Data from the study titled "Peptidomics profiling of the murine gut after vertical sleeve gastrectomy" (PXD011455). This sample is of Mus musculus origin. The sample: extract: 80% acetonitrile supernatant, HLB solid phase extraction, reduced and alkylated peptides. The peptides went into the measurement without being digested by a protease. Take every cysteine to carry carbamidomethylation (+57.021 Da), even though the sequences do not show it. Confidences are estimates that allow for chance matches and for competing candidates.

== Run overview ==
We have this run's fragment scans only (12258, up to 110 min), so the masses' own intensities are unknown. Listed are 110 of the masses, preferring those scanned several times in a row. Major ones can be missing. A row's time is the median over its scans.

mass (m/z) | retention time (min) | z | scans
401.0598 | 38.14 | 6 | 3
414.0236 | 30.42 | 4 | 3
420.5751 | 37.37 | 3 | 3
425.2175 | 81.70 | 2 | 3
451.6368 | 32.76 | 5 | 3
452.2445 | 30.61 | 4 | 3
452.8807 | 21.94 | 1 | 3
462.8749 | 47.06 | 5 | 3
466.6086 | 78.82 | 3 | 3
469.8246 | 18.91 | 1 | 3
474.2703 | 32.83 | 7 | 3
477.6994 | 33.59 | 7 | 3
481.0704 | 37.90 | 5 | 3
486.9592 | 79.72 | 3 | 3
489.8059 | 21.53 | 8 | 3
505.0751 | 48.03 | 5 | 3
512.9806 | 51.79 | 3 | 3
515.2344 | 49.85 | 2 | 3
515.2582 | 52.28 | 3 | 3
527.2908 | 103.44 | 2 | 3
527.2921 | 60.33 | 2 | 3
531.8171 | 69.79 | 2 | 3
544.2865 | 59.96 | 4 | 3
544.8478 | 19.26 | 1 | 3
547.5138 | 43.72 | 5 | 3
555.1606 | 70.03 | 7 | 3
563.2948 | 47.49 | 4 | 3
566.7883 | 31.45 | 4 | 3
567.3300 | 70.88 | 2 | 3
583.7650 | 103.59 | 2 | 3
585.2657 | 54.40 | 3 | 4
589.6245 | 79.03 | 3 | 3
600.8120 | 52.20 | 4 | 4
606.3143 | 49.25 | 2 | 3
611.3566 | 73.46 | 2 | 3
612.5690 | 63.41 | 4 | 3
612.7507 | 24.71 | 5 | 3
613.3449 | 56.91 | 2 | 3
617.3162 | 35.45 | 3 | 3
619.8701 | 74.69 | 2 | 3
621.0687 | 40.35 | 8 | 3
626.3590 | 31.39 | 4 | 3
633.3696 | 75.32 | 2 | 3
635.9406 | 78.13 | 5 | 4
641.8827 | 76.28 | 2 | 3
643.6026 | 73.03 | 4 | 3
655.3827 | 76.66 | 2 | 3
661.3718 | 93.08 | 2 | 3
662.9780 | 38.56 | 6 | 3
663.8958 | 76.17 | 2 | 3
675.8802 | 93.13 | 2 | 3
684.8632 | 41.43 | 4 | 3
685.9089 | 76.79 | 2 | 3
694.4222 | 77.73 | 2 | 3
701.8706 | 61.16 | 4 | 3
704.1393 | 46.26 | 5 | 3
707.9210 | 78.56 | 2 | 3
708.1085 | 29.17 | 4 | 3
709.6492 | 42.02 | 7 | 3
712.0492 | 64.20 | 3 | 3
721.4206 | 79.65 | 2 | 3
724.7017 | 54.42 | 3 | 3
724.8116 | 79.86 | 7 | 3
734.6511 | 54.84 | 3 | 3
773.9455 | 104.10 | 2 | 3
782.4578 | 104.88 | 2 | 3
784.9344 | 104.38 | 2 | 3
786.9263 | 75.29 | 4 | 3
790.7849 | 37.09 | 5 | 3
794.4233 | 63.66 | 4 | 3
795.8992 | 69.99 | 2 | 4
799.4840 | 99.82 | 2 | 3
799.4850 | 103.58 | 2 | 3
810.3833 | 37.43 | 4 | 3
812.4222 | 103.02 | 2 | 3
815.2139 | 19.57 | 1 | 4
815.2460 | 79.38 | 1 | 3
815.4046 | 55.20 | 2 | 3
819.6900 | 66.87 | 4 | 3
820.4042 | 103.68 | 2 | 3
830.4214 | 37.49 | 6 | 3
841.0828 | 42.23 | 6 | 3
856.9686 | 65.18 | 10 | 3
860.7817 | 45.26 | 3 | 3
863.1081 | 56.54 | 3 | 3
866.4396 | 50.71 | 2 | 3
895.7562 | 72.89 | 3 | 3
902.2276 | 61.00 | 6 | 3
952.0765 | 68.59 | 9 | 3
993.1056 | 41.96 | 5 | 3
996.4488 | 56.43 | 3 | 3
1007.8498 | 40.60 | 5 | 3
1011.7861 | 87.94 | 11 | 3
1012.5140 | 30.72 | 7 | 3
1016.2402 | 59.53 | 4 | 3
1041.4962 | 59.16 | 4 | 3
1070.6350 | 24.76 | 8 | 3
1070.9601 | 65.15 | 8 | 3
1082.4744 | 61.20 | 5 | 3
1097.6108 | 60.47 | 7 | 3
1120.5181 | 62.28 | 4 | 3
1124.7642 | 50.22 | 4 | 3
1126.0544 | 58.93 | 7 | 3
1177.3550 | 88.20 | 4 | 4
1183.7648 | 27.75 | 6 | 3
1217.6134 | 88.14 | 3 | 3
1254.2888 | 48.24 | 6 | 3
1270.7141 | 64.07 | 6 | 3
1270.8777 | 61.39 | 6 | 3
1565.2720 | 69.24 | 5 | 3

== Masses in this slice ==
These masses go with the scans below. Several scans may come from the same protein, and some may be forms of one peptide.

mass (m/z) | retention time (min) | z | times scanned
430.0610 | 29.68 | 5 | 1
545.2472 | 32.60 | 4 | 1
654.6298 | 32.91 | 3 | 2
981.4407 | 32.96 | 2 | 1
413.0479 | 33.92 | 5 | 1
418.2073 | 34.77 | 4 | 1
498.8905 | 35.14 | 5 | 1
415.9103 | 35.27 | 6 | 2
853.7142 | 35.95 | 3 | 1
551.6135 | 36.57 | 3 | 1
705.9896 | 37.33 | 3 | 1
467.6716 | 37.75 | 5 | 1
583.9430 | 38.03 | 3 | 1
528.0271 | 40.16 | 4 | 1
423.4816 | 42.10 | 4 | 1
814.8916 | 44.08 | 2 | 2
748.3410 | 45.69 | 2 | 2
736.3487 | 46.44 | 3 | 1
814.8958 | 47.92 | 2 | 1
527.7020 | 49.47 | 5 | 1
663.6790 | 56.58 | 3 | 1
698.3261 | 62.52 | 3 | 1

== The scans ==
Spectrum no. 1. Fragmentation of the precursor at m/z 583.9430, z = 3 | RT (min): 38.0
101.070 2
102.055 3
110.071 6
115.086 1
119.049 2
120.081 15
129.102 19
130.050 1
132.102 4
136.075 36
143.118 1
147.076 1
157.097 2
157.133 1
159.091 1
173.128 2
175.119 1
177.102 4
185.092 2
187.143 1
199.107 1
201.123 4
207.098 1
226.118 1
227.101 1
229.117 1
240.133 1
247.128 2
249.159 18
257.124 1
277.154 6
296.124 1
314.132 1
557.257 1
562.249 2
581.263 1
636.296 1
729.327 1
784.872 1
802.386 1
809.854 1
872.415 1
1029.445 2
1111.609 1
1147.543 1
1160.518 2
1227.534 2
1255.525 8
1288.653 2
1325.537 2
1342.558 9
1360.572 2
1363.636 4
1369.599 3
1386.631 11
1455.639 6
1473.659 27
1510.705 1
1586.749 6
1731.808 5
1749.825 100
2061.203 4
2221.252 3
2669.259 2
Peptide call: YLSPECKKYYGNDL (prob. 0.99)
Fragment ions:
102.055 → immonium E
132.102 → y1
136.075 → immonium Y
229.117 → y2-H2O
247.128 → y2
249.159 → a2
277.154 → b2
296.124 → int. SPE-H2O
314.132 → int. SPE
581.263 → y5
636.296 → y10-H2O^2
784.872 → y13-H2O^2
809.854 → b13^2
872.415 → y7
1160.518 → y9
1369.599 → y11-NH3
1386.631 → y11
1455.639 → y12-H2O
1473.659 → y12
1586.749 → y13

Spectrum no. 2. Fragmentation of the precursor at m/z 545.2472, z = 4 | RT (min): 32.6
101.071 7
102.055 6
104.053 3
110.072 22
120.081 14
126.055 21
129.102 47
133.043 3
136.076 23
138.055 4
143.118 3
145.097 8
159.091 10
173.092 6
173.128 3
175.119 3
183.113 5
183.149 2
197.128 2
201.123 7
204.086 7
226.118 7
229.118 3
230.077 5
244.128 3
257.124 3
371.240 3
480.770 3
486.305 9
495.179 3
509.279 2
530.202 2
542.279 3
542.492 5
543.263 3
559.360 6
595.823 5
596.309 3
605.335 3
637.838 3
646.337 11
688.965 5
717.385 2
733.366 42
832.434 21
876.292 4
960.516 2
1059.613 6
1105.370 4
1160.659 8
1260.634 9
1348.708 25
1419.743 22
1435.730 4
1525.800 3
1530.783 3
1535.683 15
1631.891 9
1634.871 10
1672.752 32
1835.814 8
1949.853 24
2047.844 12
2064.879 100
Peptide call: IDNYHCDANDKVSCPRTL (prob. 0.99)
Fragment ions:
110.072 → immonium H
133.043 → immonium C(cam)
136.076 → immonium Y
201.123 → a2
229.118 → b2
230.077 → int. DN
244.128 → int. DK
371.240 → y3-H2O
480.770 → y8^2
486.305 → y4
530.202 → int. DNYH
646.337 → y5
688.965 → y17^3
733.366 → y6
832.434 → y7
1260.634 → y11
1535.683 → y13
1672.752 → y14
1835.814 → y15
1949.853 → y16
2047.844 → y17-NH3
2064.879 → y17

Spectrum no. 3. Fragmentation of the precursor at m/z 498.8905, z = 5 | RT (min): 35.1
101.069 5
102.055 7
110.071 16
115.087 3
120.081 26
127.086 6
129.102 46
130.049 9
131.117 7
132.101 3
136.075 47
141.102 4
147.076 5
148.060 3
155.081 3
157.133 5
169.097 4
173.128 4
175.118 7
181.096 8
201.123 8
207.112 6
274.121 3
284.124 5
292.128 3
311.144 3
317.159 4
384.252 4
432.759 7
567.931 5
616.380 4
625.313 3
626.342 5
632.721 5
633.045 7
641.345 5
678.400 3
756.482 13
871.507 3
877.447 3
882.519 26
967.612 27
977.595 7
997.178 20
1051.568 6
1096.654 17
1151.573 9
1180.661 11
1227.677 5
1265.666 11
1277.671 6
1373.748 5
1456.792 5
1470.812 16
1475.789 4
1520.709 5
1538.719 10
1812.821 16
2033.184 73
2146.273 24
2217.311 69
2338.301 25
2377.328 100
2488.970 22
Peptide call: LCAIHAKRVTIMPKDIQLARR (prob. 0.99)
Fragment ions:
101.069 → immonium Q
110.071 → immonium H
173.128 → int. VT-CO
175.118 → y1
201.123 → int. VT
274.121 → b2
317.159 → a3
678.400 → y17^3
756.482 → y6
871.507 → y7
1096.654 → y9
1180.661 → y20-NH3^2
2033.184 → y17
2146.273 → y18
2217.311 → y19
2377.328 → y20

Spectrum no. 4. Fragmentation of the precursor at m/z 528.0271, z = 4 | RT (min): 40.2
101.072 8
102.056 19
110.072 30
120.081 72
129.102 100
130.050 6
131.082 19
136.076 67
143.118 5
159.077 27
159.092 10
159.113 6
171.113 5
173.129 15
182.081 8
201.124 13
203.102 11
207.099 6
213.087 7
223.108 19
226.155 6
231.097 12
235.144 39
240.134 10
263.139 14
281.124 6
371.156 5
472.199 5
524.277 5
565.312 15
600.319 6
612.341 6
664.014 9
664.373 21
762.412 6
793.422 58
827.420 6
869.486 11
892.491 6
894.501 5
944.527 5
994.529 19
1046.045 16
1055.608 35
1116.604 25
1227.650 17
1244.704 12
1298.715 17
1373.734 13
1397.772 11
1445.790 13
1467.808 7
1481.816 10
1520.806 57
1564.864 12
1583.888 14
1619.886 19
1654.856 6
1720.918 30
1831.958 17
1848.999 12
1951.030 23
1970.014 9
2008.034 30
Peptide call: TGTETVFEKPKEGPAKSVFG (prob. 0.99)
Fragment ions:
102.056 → immonium E
120.081 → immonium F
131.082 → a2
159.077 → b2
223.108 → y2
371.156 → b4-H2O
472.199 → b5-H2O
762.412 → y8
1116.604 → y11
1244.704 → y12
1373.734 → y13
1520.806 → y14
1619.886 → y15
1720.918 → y16
1831.958 → y17-H2O
1951.030 → y18
2008.034 → y19

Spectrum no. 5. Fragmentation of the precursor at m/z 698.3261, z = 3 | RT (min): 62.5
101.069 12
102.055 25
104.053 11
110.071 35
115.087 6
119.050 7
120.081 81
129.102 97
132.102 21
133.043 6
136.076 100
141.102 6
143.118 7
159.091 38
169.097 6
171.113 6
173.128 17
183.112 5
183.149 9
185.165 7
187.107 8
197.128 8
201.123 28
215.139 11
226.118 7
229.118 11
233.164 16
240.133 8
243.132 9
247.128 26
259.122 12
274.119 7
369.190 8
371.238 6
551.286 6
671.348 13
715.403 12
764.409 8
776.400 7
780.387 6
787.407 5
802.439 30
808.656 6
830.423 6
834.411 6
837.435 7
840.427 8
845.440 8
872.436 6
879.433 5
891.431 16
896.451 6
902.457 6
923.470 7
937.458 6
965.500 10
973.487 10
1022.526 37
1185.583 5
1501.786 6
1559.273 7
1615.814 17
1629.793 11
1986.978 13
Peptide call: ISWYDNEYGYSNRVVDL (prob. 0.99)
Fragment ions:
102.055 → immonium E
132.102 → y1
136.076 → immonium Y
159.091 → immonium W
173.128 → a2
183.112 → b2-H2O
201.123 → b2
229.118 → y2-H2O
247.128 → y2
369.190 → b3-H2O
715.403 → y6
802.439 → y7
965.500 → y8
1022.526 → y9
1185.583 → y10

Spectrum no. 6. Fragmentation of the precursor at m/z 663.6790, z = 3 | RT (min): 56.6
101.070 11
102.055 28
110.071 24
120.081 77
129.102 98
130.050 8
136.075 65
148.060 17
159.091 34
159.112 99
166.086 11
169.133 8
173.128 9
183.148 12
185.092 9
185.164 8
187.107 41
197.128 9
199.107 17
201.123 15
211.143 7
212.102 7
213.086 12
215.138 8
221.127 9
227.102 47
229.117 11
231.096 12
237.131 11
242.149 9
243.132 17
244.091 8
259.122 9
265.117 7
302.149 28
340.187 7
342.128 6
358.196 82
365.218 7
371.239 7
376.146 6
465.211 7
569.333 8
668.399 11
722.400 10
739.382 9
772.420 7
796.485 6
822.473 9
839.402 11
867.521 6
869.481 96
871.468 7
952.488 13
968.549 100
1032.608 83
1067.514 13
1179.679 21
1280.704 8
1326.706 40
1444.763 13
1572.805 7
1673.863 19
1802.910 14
Peptide call: SVETEYTFPLTEKVKAF (prob. 0.99)
Fragment ions:
102.055 → immonium E
120.081 → immonium F
136.075 → immonium Y
159.112 → a2
166.086 → y1
187.107 → b2
365.218 → y3
668.399 → int. PLTEKV
722.400 → y12^2
822.473 → y7
1032.608 → y9
1179.679 → y10
1280.704 → y11
1572.805 → y13
1673.863 → y14
1802.910 → y15

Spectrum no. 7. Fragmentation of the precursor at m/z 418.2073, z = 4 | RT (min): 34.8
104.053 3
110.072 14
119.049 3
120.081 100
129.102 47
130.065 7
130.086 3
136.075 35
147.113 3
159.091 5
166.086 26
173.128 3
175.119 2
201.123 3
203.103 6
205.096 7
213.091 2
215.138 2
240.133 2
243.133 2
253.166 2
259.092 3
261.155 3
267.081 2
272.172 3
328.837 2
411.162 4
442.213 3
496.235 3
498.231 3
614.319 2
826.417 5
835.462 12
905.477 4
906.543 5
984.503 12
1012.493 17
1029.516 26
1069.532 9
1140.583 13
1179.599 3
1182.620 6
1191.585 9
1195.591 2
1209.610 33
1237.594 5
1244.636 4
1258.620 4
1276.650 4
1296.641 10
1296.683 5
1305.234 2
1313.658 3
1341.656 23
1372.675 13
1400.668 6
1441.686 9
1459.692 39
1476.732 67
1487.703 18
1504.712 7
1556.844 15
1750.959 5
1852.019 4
Peptide call: PREDRATWKSNYF (prob. 0.99)
Fragment ions:
120.081 → immonium F
136.075 → immonium Y
159.091 → immonium W
166.086 → y1
498.231 → b4
614.319 → b10^2
826.417 → b7
984.503 → a8
1012.493 → b8
1140.583 → b9
1209.610 → b10-H2O
1341.656 → b11
1476.732 → a12
1487.703 → b12-NH3
1504.712 → b12

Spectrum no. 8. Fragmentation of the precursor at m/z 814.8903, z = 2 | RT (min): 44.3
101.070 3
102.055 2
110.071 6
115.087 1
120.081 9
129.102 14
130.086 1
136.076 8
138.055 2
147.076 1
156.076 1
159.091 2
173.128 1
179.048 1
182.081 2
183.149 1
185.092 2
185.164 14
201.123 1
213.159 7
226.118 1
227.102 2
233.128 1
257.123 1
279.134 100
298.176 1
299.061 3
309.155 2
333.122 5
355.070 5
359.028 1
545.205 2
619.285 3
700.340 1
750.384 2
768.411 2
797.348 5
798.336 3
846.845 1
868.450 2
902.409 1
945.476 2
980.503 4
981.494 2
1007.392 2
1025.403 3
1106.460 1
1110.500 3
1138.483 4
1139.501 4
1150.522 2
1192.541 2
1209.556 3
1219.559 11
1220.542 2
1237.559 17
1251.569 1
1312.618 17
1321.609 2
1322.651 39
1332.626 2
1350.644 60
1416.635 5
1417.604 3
Peptide call: IVGGYTCRENSIPY (prob. 0.90)
Fragment ions:
102.055 → immonium E
136.076 → immonium Y
173.128 → int. SI-CO
182.081 → y1
185.164 → a2
201.123 → int. SI
213.159 → b2
279.134 → y2
298.176 → int. SIP
619.285 → b11^2
1139.501 → y9
1150.522 → b10
1219.559 → b11-H2O
1220.542 → b11-NH3
1237.559 → b11
1322.651 → a12
1332.626 → b12-H2O
1350.644 → b12
1416.635 → y12

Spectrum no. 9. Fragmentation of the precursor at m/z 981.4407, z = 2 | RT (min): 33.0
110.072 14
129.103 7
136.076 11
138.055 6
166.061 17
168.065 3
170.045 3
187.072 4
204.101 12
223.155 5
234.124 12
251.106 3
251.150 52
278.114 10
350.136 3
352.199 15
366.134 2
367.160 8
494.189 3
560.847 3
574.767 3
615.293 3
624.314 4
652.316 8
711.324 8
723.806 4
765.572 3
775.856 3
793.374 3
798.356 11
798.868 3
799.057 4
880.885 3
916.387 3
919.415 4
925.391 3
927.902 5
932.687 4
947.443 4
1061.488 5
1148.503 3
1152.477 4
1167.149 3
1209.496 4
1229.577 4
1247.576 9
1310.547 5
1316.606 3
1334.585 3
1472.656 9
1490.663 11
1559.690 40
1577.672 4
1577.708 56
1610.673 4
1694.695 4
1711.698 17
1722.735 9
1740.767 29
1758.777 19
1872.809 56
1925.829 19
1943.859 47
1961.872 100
Peptide call: IHTNWTGHGGSVSSSSYNA (prob. 0.99)
Fragment ions:
110.072 → immonium H
136.076 → immonium Y
187.072 → y2-NH3
204.101 → y2
223.155 → a2
251.150 → b2
278.114 → int. YN
350.136 → y3-NH3
352.199 → b3
367.160 → y3
574.767 → b11^2
615.293 → b12-H2O^2
652.316 → b5
711.324 → b14^2
793.374 → b7-NH3
798.356 → b16^2
916.387 → y18-NH3^2
927.902 → b18-H2O^2
947.443 → b8
1061.488 → b10
1148.503 → b11
1152.477 → y12
1209.496 → y13
1229.577 → b12-H2O
1247.576 → b12
1310.547 → y14
1316.606 → b13-H2O
1490.663 → b15-H2O
1577.708 → b16-H2O
1610.673 → y16
1694.695 → y17-NH3
1711.698 → y17
1740.767 → b17-H2O
1758.777 → b17
1872.809 → b18
1961.872 → precursor

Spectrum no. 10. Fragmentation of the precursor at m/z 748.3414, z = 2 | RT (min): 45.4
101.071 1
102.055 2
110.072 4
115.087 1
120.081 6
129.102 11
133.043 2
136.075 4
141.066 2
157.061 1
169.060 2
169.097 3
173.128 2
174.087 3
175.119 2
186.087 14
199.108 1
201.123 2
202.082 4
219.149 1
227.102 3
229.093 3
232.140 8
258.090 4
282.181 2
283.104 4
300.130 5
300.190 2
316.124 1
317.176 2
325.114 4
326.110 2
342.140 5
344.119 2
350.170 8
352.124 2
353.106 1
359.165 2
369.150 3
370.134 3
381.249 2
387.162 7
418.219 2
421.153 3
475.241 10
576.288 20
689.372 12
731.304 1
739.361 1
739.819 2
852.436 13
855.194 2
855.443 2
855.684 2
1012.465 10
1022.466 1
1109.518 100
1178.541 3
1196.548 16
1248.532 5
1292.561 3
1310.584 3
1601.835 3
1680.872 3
Peptide call: ANNSPCYITGWGR (prob. 0.99)
Fragment ions:
133.043 → immonium C(cam)
136.075 → immonium Y
169.060 → b2-NH3
174.087 → int. NS-CO
175.119 → y1
186.087 → b2
202.082 → int. NS
229.093 → int. NN
232.140 → y2
258.090 → int. PC
283.104 → b3-NH3
300.130 → b3
316.124 → int. NNS
359.165 → a4
369.150 → b4-H2O
370.134 → b4-NH3
387.162 → b4
418.219 → y3
421.153 → int. PCY
475.241 → y4
576.288 → y5
689.372 → y6
852.436 → y7
1012.465 → y8
1109.518 → y9
1178.541 → y10-H2O
1196.548 → y10
1310.584 → y11

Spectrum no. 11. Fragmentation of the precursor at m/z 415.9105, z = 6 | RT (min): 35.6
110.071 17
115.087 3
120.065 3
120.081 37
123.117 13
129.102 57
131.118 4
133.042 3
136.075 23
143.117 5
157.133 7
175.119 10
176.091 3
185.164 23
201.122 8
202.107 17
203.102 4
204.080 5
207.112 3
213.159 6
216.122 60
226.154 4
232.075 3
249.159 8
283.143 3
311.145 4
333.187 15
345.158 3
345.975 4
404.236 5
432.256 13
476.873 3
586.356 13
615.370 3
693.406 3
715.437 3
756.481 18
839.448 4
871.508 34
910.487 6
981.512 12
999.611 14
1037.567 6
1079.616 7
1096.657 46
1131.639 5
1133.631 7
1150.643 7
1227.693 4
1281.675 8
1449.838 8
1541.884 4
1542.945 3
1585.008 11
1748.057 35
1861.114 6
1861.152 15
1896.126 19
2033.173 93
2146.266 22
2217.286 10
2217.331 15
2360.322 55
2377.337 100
The same neutral mass as scan 3, at another charge and at about the same time. Recurring here: that scan's y1, y6, y7, y9, y17, y18 and y20.
Peptide call: LCAIHAKRVTIMPKDIQLARR (prob. 0.99)
Fragment ions:
110.071 → immonium H
133.042 → immonium C(cam)
175.119 → y1
201.122 → int. VT
204.080 → int. CA-CO
226.154 → int. PK
232.075 → int. CA
345.158 → b3
756.481 → y6
871.508 → y7
999.611 → y8
1096.657 → y9
1133.631 → b10-NH3
1150.643 → b10
1227.693 → y10
1896.126 → y16
2033.173 → y17
2146.266 → y18
2360.322 → y20-NH3
2377.337 → y20

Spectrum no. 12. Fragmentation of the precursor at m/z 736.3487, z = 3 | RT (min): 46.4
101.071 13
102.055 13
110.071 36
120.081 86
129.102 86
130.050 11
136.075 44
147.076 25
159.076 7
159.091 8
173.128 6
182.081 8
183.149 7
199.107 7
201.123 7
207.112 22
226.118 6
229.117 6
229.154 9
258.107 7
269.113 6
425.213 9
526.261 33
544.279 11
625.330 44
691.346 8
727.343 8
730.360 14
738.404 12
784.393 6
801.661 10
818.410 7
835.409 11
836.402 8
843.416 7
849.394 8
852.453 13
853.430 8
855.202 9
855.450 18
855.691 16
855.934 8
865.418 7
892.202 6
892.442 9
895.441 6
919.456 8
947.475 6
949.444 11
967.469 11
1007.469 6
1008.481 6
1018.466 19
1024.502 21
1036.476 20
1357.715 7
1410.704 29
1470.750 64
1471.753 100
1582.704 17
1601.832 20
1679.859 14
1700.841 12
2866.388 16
Peptide call: SFRSVGGSGGGSFGDNLVTRSY (prob. 0.90)
Fragment ions:
120.081 → immonium F
136.075 → immonium Y
182.081 → y1
207.112 → a2
269.113 → y2
425.213 → y3
526.261 → y4
625.330 → y5
691.346 → b7
730.360 → precursor-H2O^3
738.404 → y6
835.409 → b9
852.453 → y7
865.418 → y18^2
949.444 → b11
967.469 → y8
1007.469 → y9-NH3
1008.481 → a12
1018.466 → b12-H2O
1024.502 → y9
1036.476 → b12
1582.704 → b17

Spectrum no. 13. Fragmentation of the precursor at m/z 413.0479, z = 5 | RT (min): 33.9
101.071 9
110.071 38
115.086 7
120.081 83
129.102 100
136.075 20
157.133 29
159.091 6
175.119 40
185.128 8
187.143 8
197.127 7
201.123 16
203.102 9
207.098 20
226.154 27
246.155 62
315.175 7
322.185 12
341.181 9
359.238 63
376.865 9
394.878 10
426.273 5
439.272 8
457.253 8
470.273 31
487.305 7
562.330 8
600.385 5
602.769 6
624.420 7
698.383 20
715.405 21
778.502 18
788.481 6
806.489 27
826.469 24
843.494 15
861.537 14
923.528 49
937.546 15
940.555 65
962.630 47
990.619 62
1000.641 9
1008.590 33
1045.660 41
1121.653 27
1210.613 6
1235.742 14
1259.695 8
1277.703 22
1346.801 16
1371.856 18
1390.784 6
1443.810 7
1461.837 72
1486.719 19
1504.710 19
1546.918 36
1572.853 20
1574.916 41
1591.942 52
Peptide call: AIHAKRVTIMPKDIQLAR (prob. 0.99)
Fragment ions:
101.071 → immonium Q
110.071 → immonium H
157.133 → a2
175.119 → y1
185.128 → b2
201.123 → int. VT
226.154 → int. PK
246.155 → y2
322.185 → b3
341.181 → int. PKD
359.238 → y3
426.273 → int. IQLA
439.272 → b8^2
470.273 → y4-NH3
487.305 → y4
600.385 → y5
698.383 → y6-NH3
715.405 → y6
826.469 → y7-NH3
843.494 → y7
923.528 → y8-NH3
940.555 → y8
962.630 → a9
990.619 → b9
1121.653 → b10
1346.801 → b12
1443.810 → b13-H2O
1461.837 → b13
1546.918 → a14
1574.916 → b14

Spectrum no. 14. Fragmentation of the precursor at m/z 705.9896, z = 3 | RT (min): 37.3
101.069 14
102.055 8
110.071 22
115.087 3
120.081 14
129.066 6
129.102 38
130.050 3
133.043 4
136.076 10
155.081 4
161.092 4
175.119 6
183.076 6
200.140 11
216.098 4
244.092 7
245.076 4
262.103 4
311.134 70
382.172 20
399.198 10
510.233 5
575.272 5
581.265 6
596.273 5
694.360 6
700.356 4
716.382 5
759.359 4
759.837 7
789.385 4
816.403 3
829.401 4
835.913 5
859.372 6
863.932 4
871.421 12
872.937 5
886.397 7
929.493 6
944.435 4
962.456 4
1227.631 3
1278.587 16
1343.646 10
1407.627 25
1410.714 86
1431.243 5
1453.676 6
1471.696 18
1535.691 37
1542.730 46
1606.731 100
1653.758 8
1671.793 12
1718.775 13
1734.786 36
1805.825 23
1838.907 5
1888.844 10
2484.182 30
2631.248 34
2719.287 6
Peptide call: [Gln->pyro-Glu]-QAQAQAQEETCIM[Oxidation]APRER (prob. 0.99)
Fragment ions:
101.069 → immonium Q
102.055 → immonium E
133.043 → immonium C(cam)
155.081 → a2
175.119 → y1
183.076 → b2
311.134 → b3
382.172 → b4
399.198 → int. AQAQ
510.233 → b5
575.272 → y9^2
581.265 → b6
759.837 → y12-NH3^2
859.372 → y14-NH3^2
1278.587 → y10
1407.627 → y11
1471.696 → y12-CH4SO
1535.691 → y12
1542.730 → y13-CH4SO
1606.731 → y13
1734.786 → y14
1805.825 → y15

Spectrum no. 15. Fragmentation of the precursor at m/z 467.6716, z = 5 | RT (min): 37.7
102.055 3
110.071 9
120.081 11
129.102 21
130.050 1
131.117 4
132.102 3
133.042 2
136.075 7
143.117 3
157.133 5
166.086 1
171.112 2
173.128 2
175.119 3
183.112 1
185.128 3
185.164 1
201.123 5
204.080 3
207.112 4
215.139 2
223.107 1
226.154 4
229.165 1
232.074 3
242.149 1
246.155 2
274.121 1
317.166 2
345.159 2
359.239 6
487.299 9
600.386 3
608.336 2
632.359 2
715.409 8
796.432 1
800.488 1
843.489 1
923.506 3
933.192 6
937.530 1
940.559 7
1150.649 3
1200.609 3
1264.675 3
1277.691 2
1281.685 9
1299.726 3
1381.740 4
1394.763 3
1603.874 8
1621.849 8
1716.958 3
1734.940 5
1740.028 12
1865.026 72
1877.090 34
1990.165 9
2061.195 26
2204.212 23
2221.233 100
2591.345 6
Compared with scan 3, the neutral mass is about 156.09 Da lighter. Shared peaks include that scan's b2 and y1. Shifted by that mass: scan 3's y6 to 600.386 (y5 here), y7 to 715.409 (y6 here), y9 to 940.559 (y8 here), y17 to 1877.090 (y16 here), y18 to 1990.165 (y17 here).
Peptide call: LCAIHAKRVTIMPKDIQLAR (prob. 0.99)
Fragment ions:
110.071 → immonium H
133.042 → immonium C(cam)
157.133 → int. AI-CO
173.128 → int. VT-CO
175.119 → y1
183.112 → int. VT-H2O
185.128 → int. AI
201.123 → int. VT
204.080 → int. CA-CO
215.139 → int. TI
226.154 → int. PK
232.074 → int. CA
242.149 → int. IQ
246.155 → y2
274.121 → b2
317.166 → a3
345.159 → b3
359.239 → y3
487.299 → y4
600.386 → y5
632.359 → b11^2
715.409 → y6
843.489 → y7
940.559 → y8
1150.649 → b10
1394.763 → b12
1716.958 → b15-H2O
1734.940 → b15
1740.028 → y15
1877.090 → y16
1990.165 → y17
2061.195 → y18
2204.212 → y19-NH3
2221.233 → y19

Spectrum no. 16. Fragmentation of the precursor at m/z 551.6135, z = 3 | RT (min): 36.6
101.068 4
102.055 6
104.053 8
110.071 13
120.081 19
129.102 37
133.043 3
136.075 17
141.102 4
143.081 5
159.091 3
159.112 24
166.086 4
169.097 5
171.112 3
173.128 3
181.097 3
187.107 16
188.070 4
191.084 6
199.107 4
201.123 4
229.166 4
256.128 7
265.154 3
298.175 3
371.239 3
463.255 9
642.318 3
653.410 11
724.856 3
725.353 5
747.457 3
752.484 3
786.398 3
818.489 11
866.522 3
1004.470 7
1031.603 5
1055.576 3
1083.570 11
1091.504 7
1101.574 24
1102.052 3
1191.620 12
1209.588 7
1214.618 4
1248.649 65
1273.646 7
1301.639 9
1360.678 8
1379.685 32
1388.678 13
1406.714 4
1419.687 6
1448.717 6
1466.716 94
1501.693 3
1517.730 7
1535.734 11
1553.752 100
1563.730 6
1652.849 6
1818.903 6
Peptide call: VSSMGCNVARKPTVF (prob. 0.99)
Fragment ions:
104.053 → immonium M
120.081 → immonium F
133.043 → immonium C(cam)
159.112 → a2
166.086 → y1
169.097 → b2-H2O
171.112 → int. VA
173.128 → int. TV-CO
181.097 → int. PT-H2O
187.107 → b2
199.107 → int. PT
201.123 → int. TV
256.128 → b3-H2O
265.154 → y2
298.175 → int. PTV
463.255 → y4
724.856 → y13-H2O^2
725.353 → y13-NH3^2
747.457 → y6
818.489 → y7
1031.603 → y9
1191.620 → y10
1248.649 → y11
1360.678 → a13
1379.685 → y12
1388.678 → b13
1448.717 → y13-H2O
1466.716 → y13
1535.734 → y14-H2O
1553.752 → y14

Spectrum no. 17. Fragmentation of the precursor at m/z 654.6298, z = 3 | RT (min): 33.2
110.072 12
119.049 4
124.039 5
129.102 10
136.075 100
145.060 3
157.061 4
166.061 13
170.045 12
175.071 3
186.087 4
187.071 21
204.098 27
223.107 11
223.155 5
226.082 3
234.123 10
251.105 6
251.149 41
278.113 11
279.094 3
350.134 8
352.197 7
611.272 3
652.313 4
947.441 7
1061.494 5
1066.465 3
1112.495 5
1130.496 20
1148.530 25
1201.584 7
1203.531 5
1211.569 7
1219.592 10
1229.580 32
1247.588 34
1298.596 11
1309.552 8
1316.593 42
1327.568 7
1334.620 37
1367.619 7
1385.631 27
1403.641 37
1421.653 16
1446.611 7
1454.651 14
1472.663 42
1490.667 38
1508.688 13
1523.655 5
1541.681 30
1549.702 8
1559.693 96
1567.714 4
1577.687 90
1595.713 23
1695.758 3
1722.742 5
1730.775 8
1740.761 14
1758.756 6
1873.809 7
The same neutral mass as scan 9, at another charge and at about the same time. Recurring here: that scan's b2, b3, b5, b8, b10, b12 and y2.
Peptide call: IHTNWTGHGGSVSSSSYNA (prob. 0.99)
Fragment ions:
110.072 → immonium H
136.075 → immonium Y
145.060 → int. GS
157.061 → int. SS-H2O
175.071 → int. SS
186.087 → y2-H2O
187.071 → y2-NH3
204.098 → y2
223.155 → a2
251.149 → b2
278.113 → int. YN
350.134 → y3-NH3
352.197 → b3
652.313 → b5
947.441 → b8
1061.494 → b10
1148.530 → b11
1219.592 → a12
1229.580 → b12-H2O
1247.588 → b12
1334.620 → b13
1403.641 → b14-H2O
1421.653 → b14
1490.667 → b15-H2O
1508.688 → b15
1567.714 → a16
1595.713 → b16
1740.761 → b17-H2O

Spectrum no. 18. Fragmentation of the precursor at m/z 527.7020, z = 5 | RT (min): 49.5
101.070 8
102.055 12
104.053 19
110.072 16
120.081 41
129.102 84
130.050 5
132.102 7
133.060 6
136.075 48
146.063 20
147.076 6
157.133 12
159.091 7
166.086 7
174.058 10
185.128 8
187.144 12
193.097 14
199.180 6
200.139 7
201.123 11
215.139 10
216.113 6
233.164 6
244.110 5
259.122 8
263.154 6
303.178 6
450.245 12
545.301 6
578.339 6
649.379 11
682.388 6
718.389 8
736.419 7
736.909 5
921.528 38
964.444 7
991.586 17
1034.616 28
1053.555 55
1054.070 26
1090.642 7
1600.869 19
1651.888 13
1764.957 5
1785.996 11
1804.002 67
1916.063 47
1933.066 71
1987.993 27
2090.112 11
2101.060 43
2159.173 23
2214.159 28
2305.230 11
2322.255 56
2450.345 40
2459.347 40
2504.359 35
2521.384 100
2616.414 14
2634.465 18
Peptide call: LAKYNQILRIEEELGSKAKFAGR (prob. 0.99)
Fragment ions:
101.070 → immonium Q
102.055 → immonium E
120.081 → immonium F
136.075 → immonium Y
157.133 → a2
185.128 → b2
200.139 → int. AK
303.178 → y3
450.245 → y4
578.339 → y5
649.379 → y6
682.388 → y18^3
718.389 → b6
736.419 → b12^2
921.528 → y9
1034.616 → y10
1600.869 → b13
1785.996 → y16-H2O
1804.002 → y16
2159.173 → y19
2305.230 → y20-NH3
2322.255 → y20
2450.345 → y21
2504.359 → y22-NH3
2521.384 → y22
2634.465 → precursor

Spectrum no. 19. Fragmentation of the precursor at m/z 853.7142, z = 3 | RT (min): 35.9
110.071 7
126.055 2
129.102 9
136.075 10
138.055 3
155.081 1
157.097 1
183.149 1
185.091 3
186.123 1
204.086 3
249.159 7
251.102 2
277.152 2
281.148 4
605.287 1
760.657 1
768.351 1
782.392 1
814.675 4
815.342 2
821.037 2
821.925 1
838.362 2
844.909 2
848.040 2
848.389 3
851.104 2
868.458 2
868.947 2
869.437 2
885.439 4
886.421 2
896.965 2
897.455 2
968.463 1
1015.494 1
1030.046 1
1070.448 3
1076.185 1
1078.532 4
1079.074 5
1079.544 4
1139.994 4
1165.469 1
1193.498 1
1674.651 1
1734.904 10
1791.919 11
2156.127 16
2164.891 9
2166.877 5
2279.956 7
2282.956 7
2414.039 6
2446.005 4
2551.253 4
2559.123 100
Peptide call: IYDGGARTEDDEQSHPTKYDYV (prob. 0.60) / another sequence or form (prob. 0.40)
Fragment ions:
110.071 → immonium H
136.075 → immonium Y
249.159 → a2
277.152 → b2
281.148 → y2
848.040 → precursor-NH3^3
885.439 → y7
1139.994 → b20^2
1193.498 → b11
2282.956 → y20
2446.005 → y21
2559.123 → precursor

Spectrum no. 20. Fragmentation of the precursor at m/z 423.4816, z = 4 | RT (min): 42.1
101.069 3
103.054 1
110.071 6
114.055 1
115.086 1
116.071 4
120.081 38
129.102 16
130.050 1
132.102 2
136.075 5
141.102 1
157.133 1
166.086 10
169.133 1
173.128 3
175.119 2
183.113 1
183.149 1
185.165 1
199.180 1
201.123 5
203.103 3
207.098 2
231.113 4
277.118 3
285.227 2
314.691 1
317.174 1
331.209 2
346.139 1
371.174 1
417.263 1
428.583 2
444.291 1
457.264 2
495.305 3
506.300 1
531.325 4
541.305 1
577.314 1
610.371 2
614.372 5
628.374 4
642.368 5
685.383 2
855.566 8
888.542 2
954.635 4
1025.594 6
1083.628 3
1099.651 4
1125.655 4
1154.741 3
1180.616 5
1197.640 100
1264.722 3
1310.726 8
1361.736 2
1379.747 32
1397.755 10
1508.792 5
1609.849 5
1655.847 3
Peptide call: TLRRTFLHGDLSQF (prob. 0.90)
Fragment ions:
101.069 → immonium Q
110.071 → immonium H
120.081 → immonium F
166.086 → y1
173.128 → int. LS-CO
183.113 → int. LS-H2O
201.123 → int. LS
277.118 → y2-NH3
610.371 → b5-H2O
888.542 → b7
1025.594 → b8
1180.616 → b10-NH3
1197.640 → b10
1310.726 → b11
1379.747 → b12-H2O
1397.755 → b12
1508.792 → b13-NH3

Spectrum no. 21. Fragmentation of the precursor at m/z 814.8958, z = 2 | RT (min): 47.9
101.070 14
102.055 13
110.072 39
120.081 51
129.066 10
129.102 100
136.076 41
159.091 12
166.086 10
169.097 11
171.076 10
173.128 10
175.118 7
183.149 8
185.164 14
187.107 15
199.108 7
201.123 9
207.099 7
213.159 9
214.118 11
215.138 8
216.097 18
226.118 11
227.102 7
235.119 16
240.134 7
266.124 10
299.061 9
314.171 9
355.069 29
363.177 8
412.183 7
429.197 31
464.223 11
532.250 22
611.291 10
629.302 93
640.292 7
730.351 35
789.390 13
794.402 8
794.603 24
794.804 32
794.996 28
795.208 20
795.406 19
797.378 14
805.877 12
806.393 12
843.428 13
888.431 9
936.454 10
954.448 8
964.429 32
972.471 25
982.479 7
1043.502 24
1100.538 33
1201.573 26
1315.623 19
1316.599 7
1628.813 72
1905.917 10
Peptide call: VDVNTGAELTPHQTF (prob. 0.99)
Fragment ions:
101.070 → immonium Q
102.055 → immonium E
110.072 → immonium H
120.081 → immonium F
166.086 → y1
187.107 → a2
314.171 → b3
363.177 → int. PHQ
464.223 → int. TPHQ
532.250 → y4
611.291 → y5-H2O
629.302 → y5
640.292 → b7-NH3
730.351 → y6
806.393 → precursor-NH3^2
843.428 → y7
972.471 → y8
982.479 → b10-H2O
1043.502 → y9
1100.538 → y10
1201.573 → y11
1315.623 → y12

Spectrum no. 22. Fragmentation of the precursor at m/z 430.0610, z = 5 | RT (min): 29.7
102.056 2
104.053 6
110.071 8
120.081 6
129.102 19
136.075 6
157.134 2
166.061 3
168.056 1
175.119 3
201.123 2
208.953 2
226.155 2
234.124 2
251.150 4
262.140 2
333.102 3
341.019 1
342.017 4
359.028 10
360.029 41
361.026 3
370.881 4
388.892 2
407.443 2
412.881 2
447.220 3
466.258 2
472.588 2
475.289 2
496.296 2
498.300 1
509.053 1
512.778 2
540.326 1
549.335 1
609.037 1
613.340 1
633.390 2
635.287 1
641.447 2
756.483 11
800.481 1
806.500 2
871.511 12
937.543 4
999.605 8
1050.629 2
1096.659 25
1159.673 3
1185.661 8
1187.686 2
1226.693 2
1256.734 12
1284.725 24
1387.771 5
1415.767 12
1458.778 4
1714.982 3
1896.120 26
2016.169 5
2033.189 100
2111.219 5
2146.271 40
Relative to scan 3, the neutral mass is about 344.15 Da lighter. Shared peaks include scan 3's y1, y6, y7, y9 and y17.
Peptide call: IHAKRVTIMPKDIQLARR (prob. 0.99)
Fragment ions:
104.053 → immonium M
110.071 → immonium H
175.119 → y1
201.123 → int. VT
226.155 → int. PK
251.150 → b2
407.443 → y17^5
609.037 → y15^3
756.483 → y6
806.500 → b7
871.511 → y7
999.605 → y8
1050.629 → b9
1096.659 → y9
1896.120 → y16
2016.169 → y17-NH3
2033.189 → y17
2146.271 → precursor

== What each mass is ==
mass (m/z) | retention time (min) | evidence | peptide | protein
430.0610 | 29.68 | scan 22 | IHAKRVTIMPKDIQLARR | H3-3a (or a close relative)
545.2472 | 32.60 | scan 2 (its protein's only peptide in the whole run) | IDNYHCDANDKVSCPRTL | Muc2 (rests on one peptide)
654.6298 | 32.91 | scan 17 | IHTNWTGHGGSVSSSSYNA | Pgd
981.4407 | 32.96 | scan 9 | IHTNWTGHGGSVSSSSYNA | Pgd
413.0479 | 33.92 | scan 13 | AIHAKRVTIMPKDIQLAR | H3-3a (or a close relative)
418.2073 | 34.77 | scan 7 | PREDRATWKSNYF | Rplp0
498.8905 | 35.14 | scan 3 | LCAIHAKRVTIMPKDIQLARR | H3-3a (or a close relative)
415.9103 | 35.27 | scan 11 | LCAIHAKRVTIMPKDIQLARR | H3-3a (or a close relative)
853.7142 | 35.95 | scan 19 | IYDGGARTEDDEQSHPTKYDYV (uncertain) | Cldn18, if the peptide is right
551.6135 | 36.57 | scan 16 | VSSMGCNVARKPTVF | Cela1
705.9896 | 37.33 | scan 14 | [Gln->pyro-Glu]-QAQAQAQEETCIM[Oxidation]APRER | Tff1
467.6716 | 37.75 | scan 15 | LCAIHAKRVTIMPKDIQLAR | H3-3a (or a close relative)
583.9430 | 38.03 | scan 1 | YLSPECKKYYGNDL | Scgb2b26
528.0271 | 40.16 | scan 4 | TGTETVFEKPKEGPAKSVFG | Mustn1
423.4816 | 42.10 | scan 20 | TLRRTFLHGDLSQF | Scgb2b26
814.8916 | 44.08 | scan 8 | IVGGYTCRENSIPY | Try5
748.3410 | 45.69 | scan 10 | ANNSPCYITGWGR | Cela1
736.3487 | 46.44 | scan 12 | SFRSVGGSGGGSFGDNLVTRSY | Lmna
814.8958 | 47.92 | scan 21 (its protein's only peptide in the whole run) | VDVNTGAELTPHQTF | Rpn2 (rests on one peptide)
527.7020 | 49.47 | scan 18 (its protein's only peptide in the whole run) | LAKYNQILRIEEELGSKAKFAGR | Eno1 (rests on one peptide)
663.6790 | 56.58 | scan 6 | SVETEYTFPLTEKVKAF | Rplp0
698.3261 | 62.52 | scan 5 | ISWYDNEYGYSNRVVDL | Gapdh

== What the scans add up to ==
- Scans 1 and 20: 2 peptides of ABPBG26 (Scgb2b26, Q8JZX1). These scans cover residues 36-49 and 85-98 of its 112 residues.
- Scans 3, 11, 13, 15 and 22: 4 peptides of Histone H3.3 (H3-3a, P84244). These scans cover residues 110-130 of its 136 residues. Each could also come from a close relative.
- Scans 6 and 7: 2 peptides of Large ribosomal subunit protein uL10 (Rplp0, P14869). These scans cover residues 2-14 and 252-268 of its 317 residues.
- Scans 10 and 16: 2 peptides of Chymotrypsin-like elastase family member 1 (Cela1, Q91X79). These scans cover residues 148-160 and 235-249 of its 266 residues.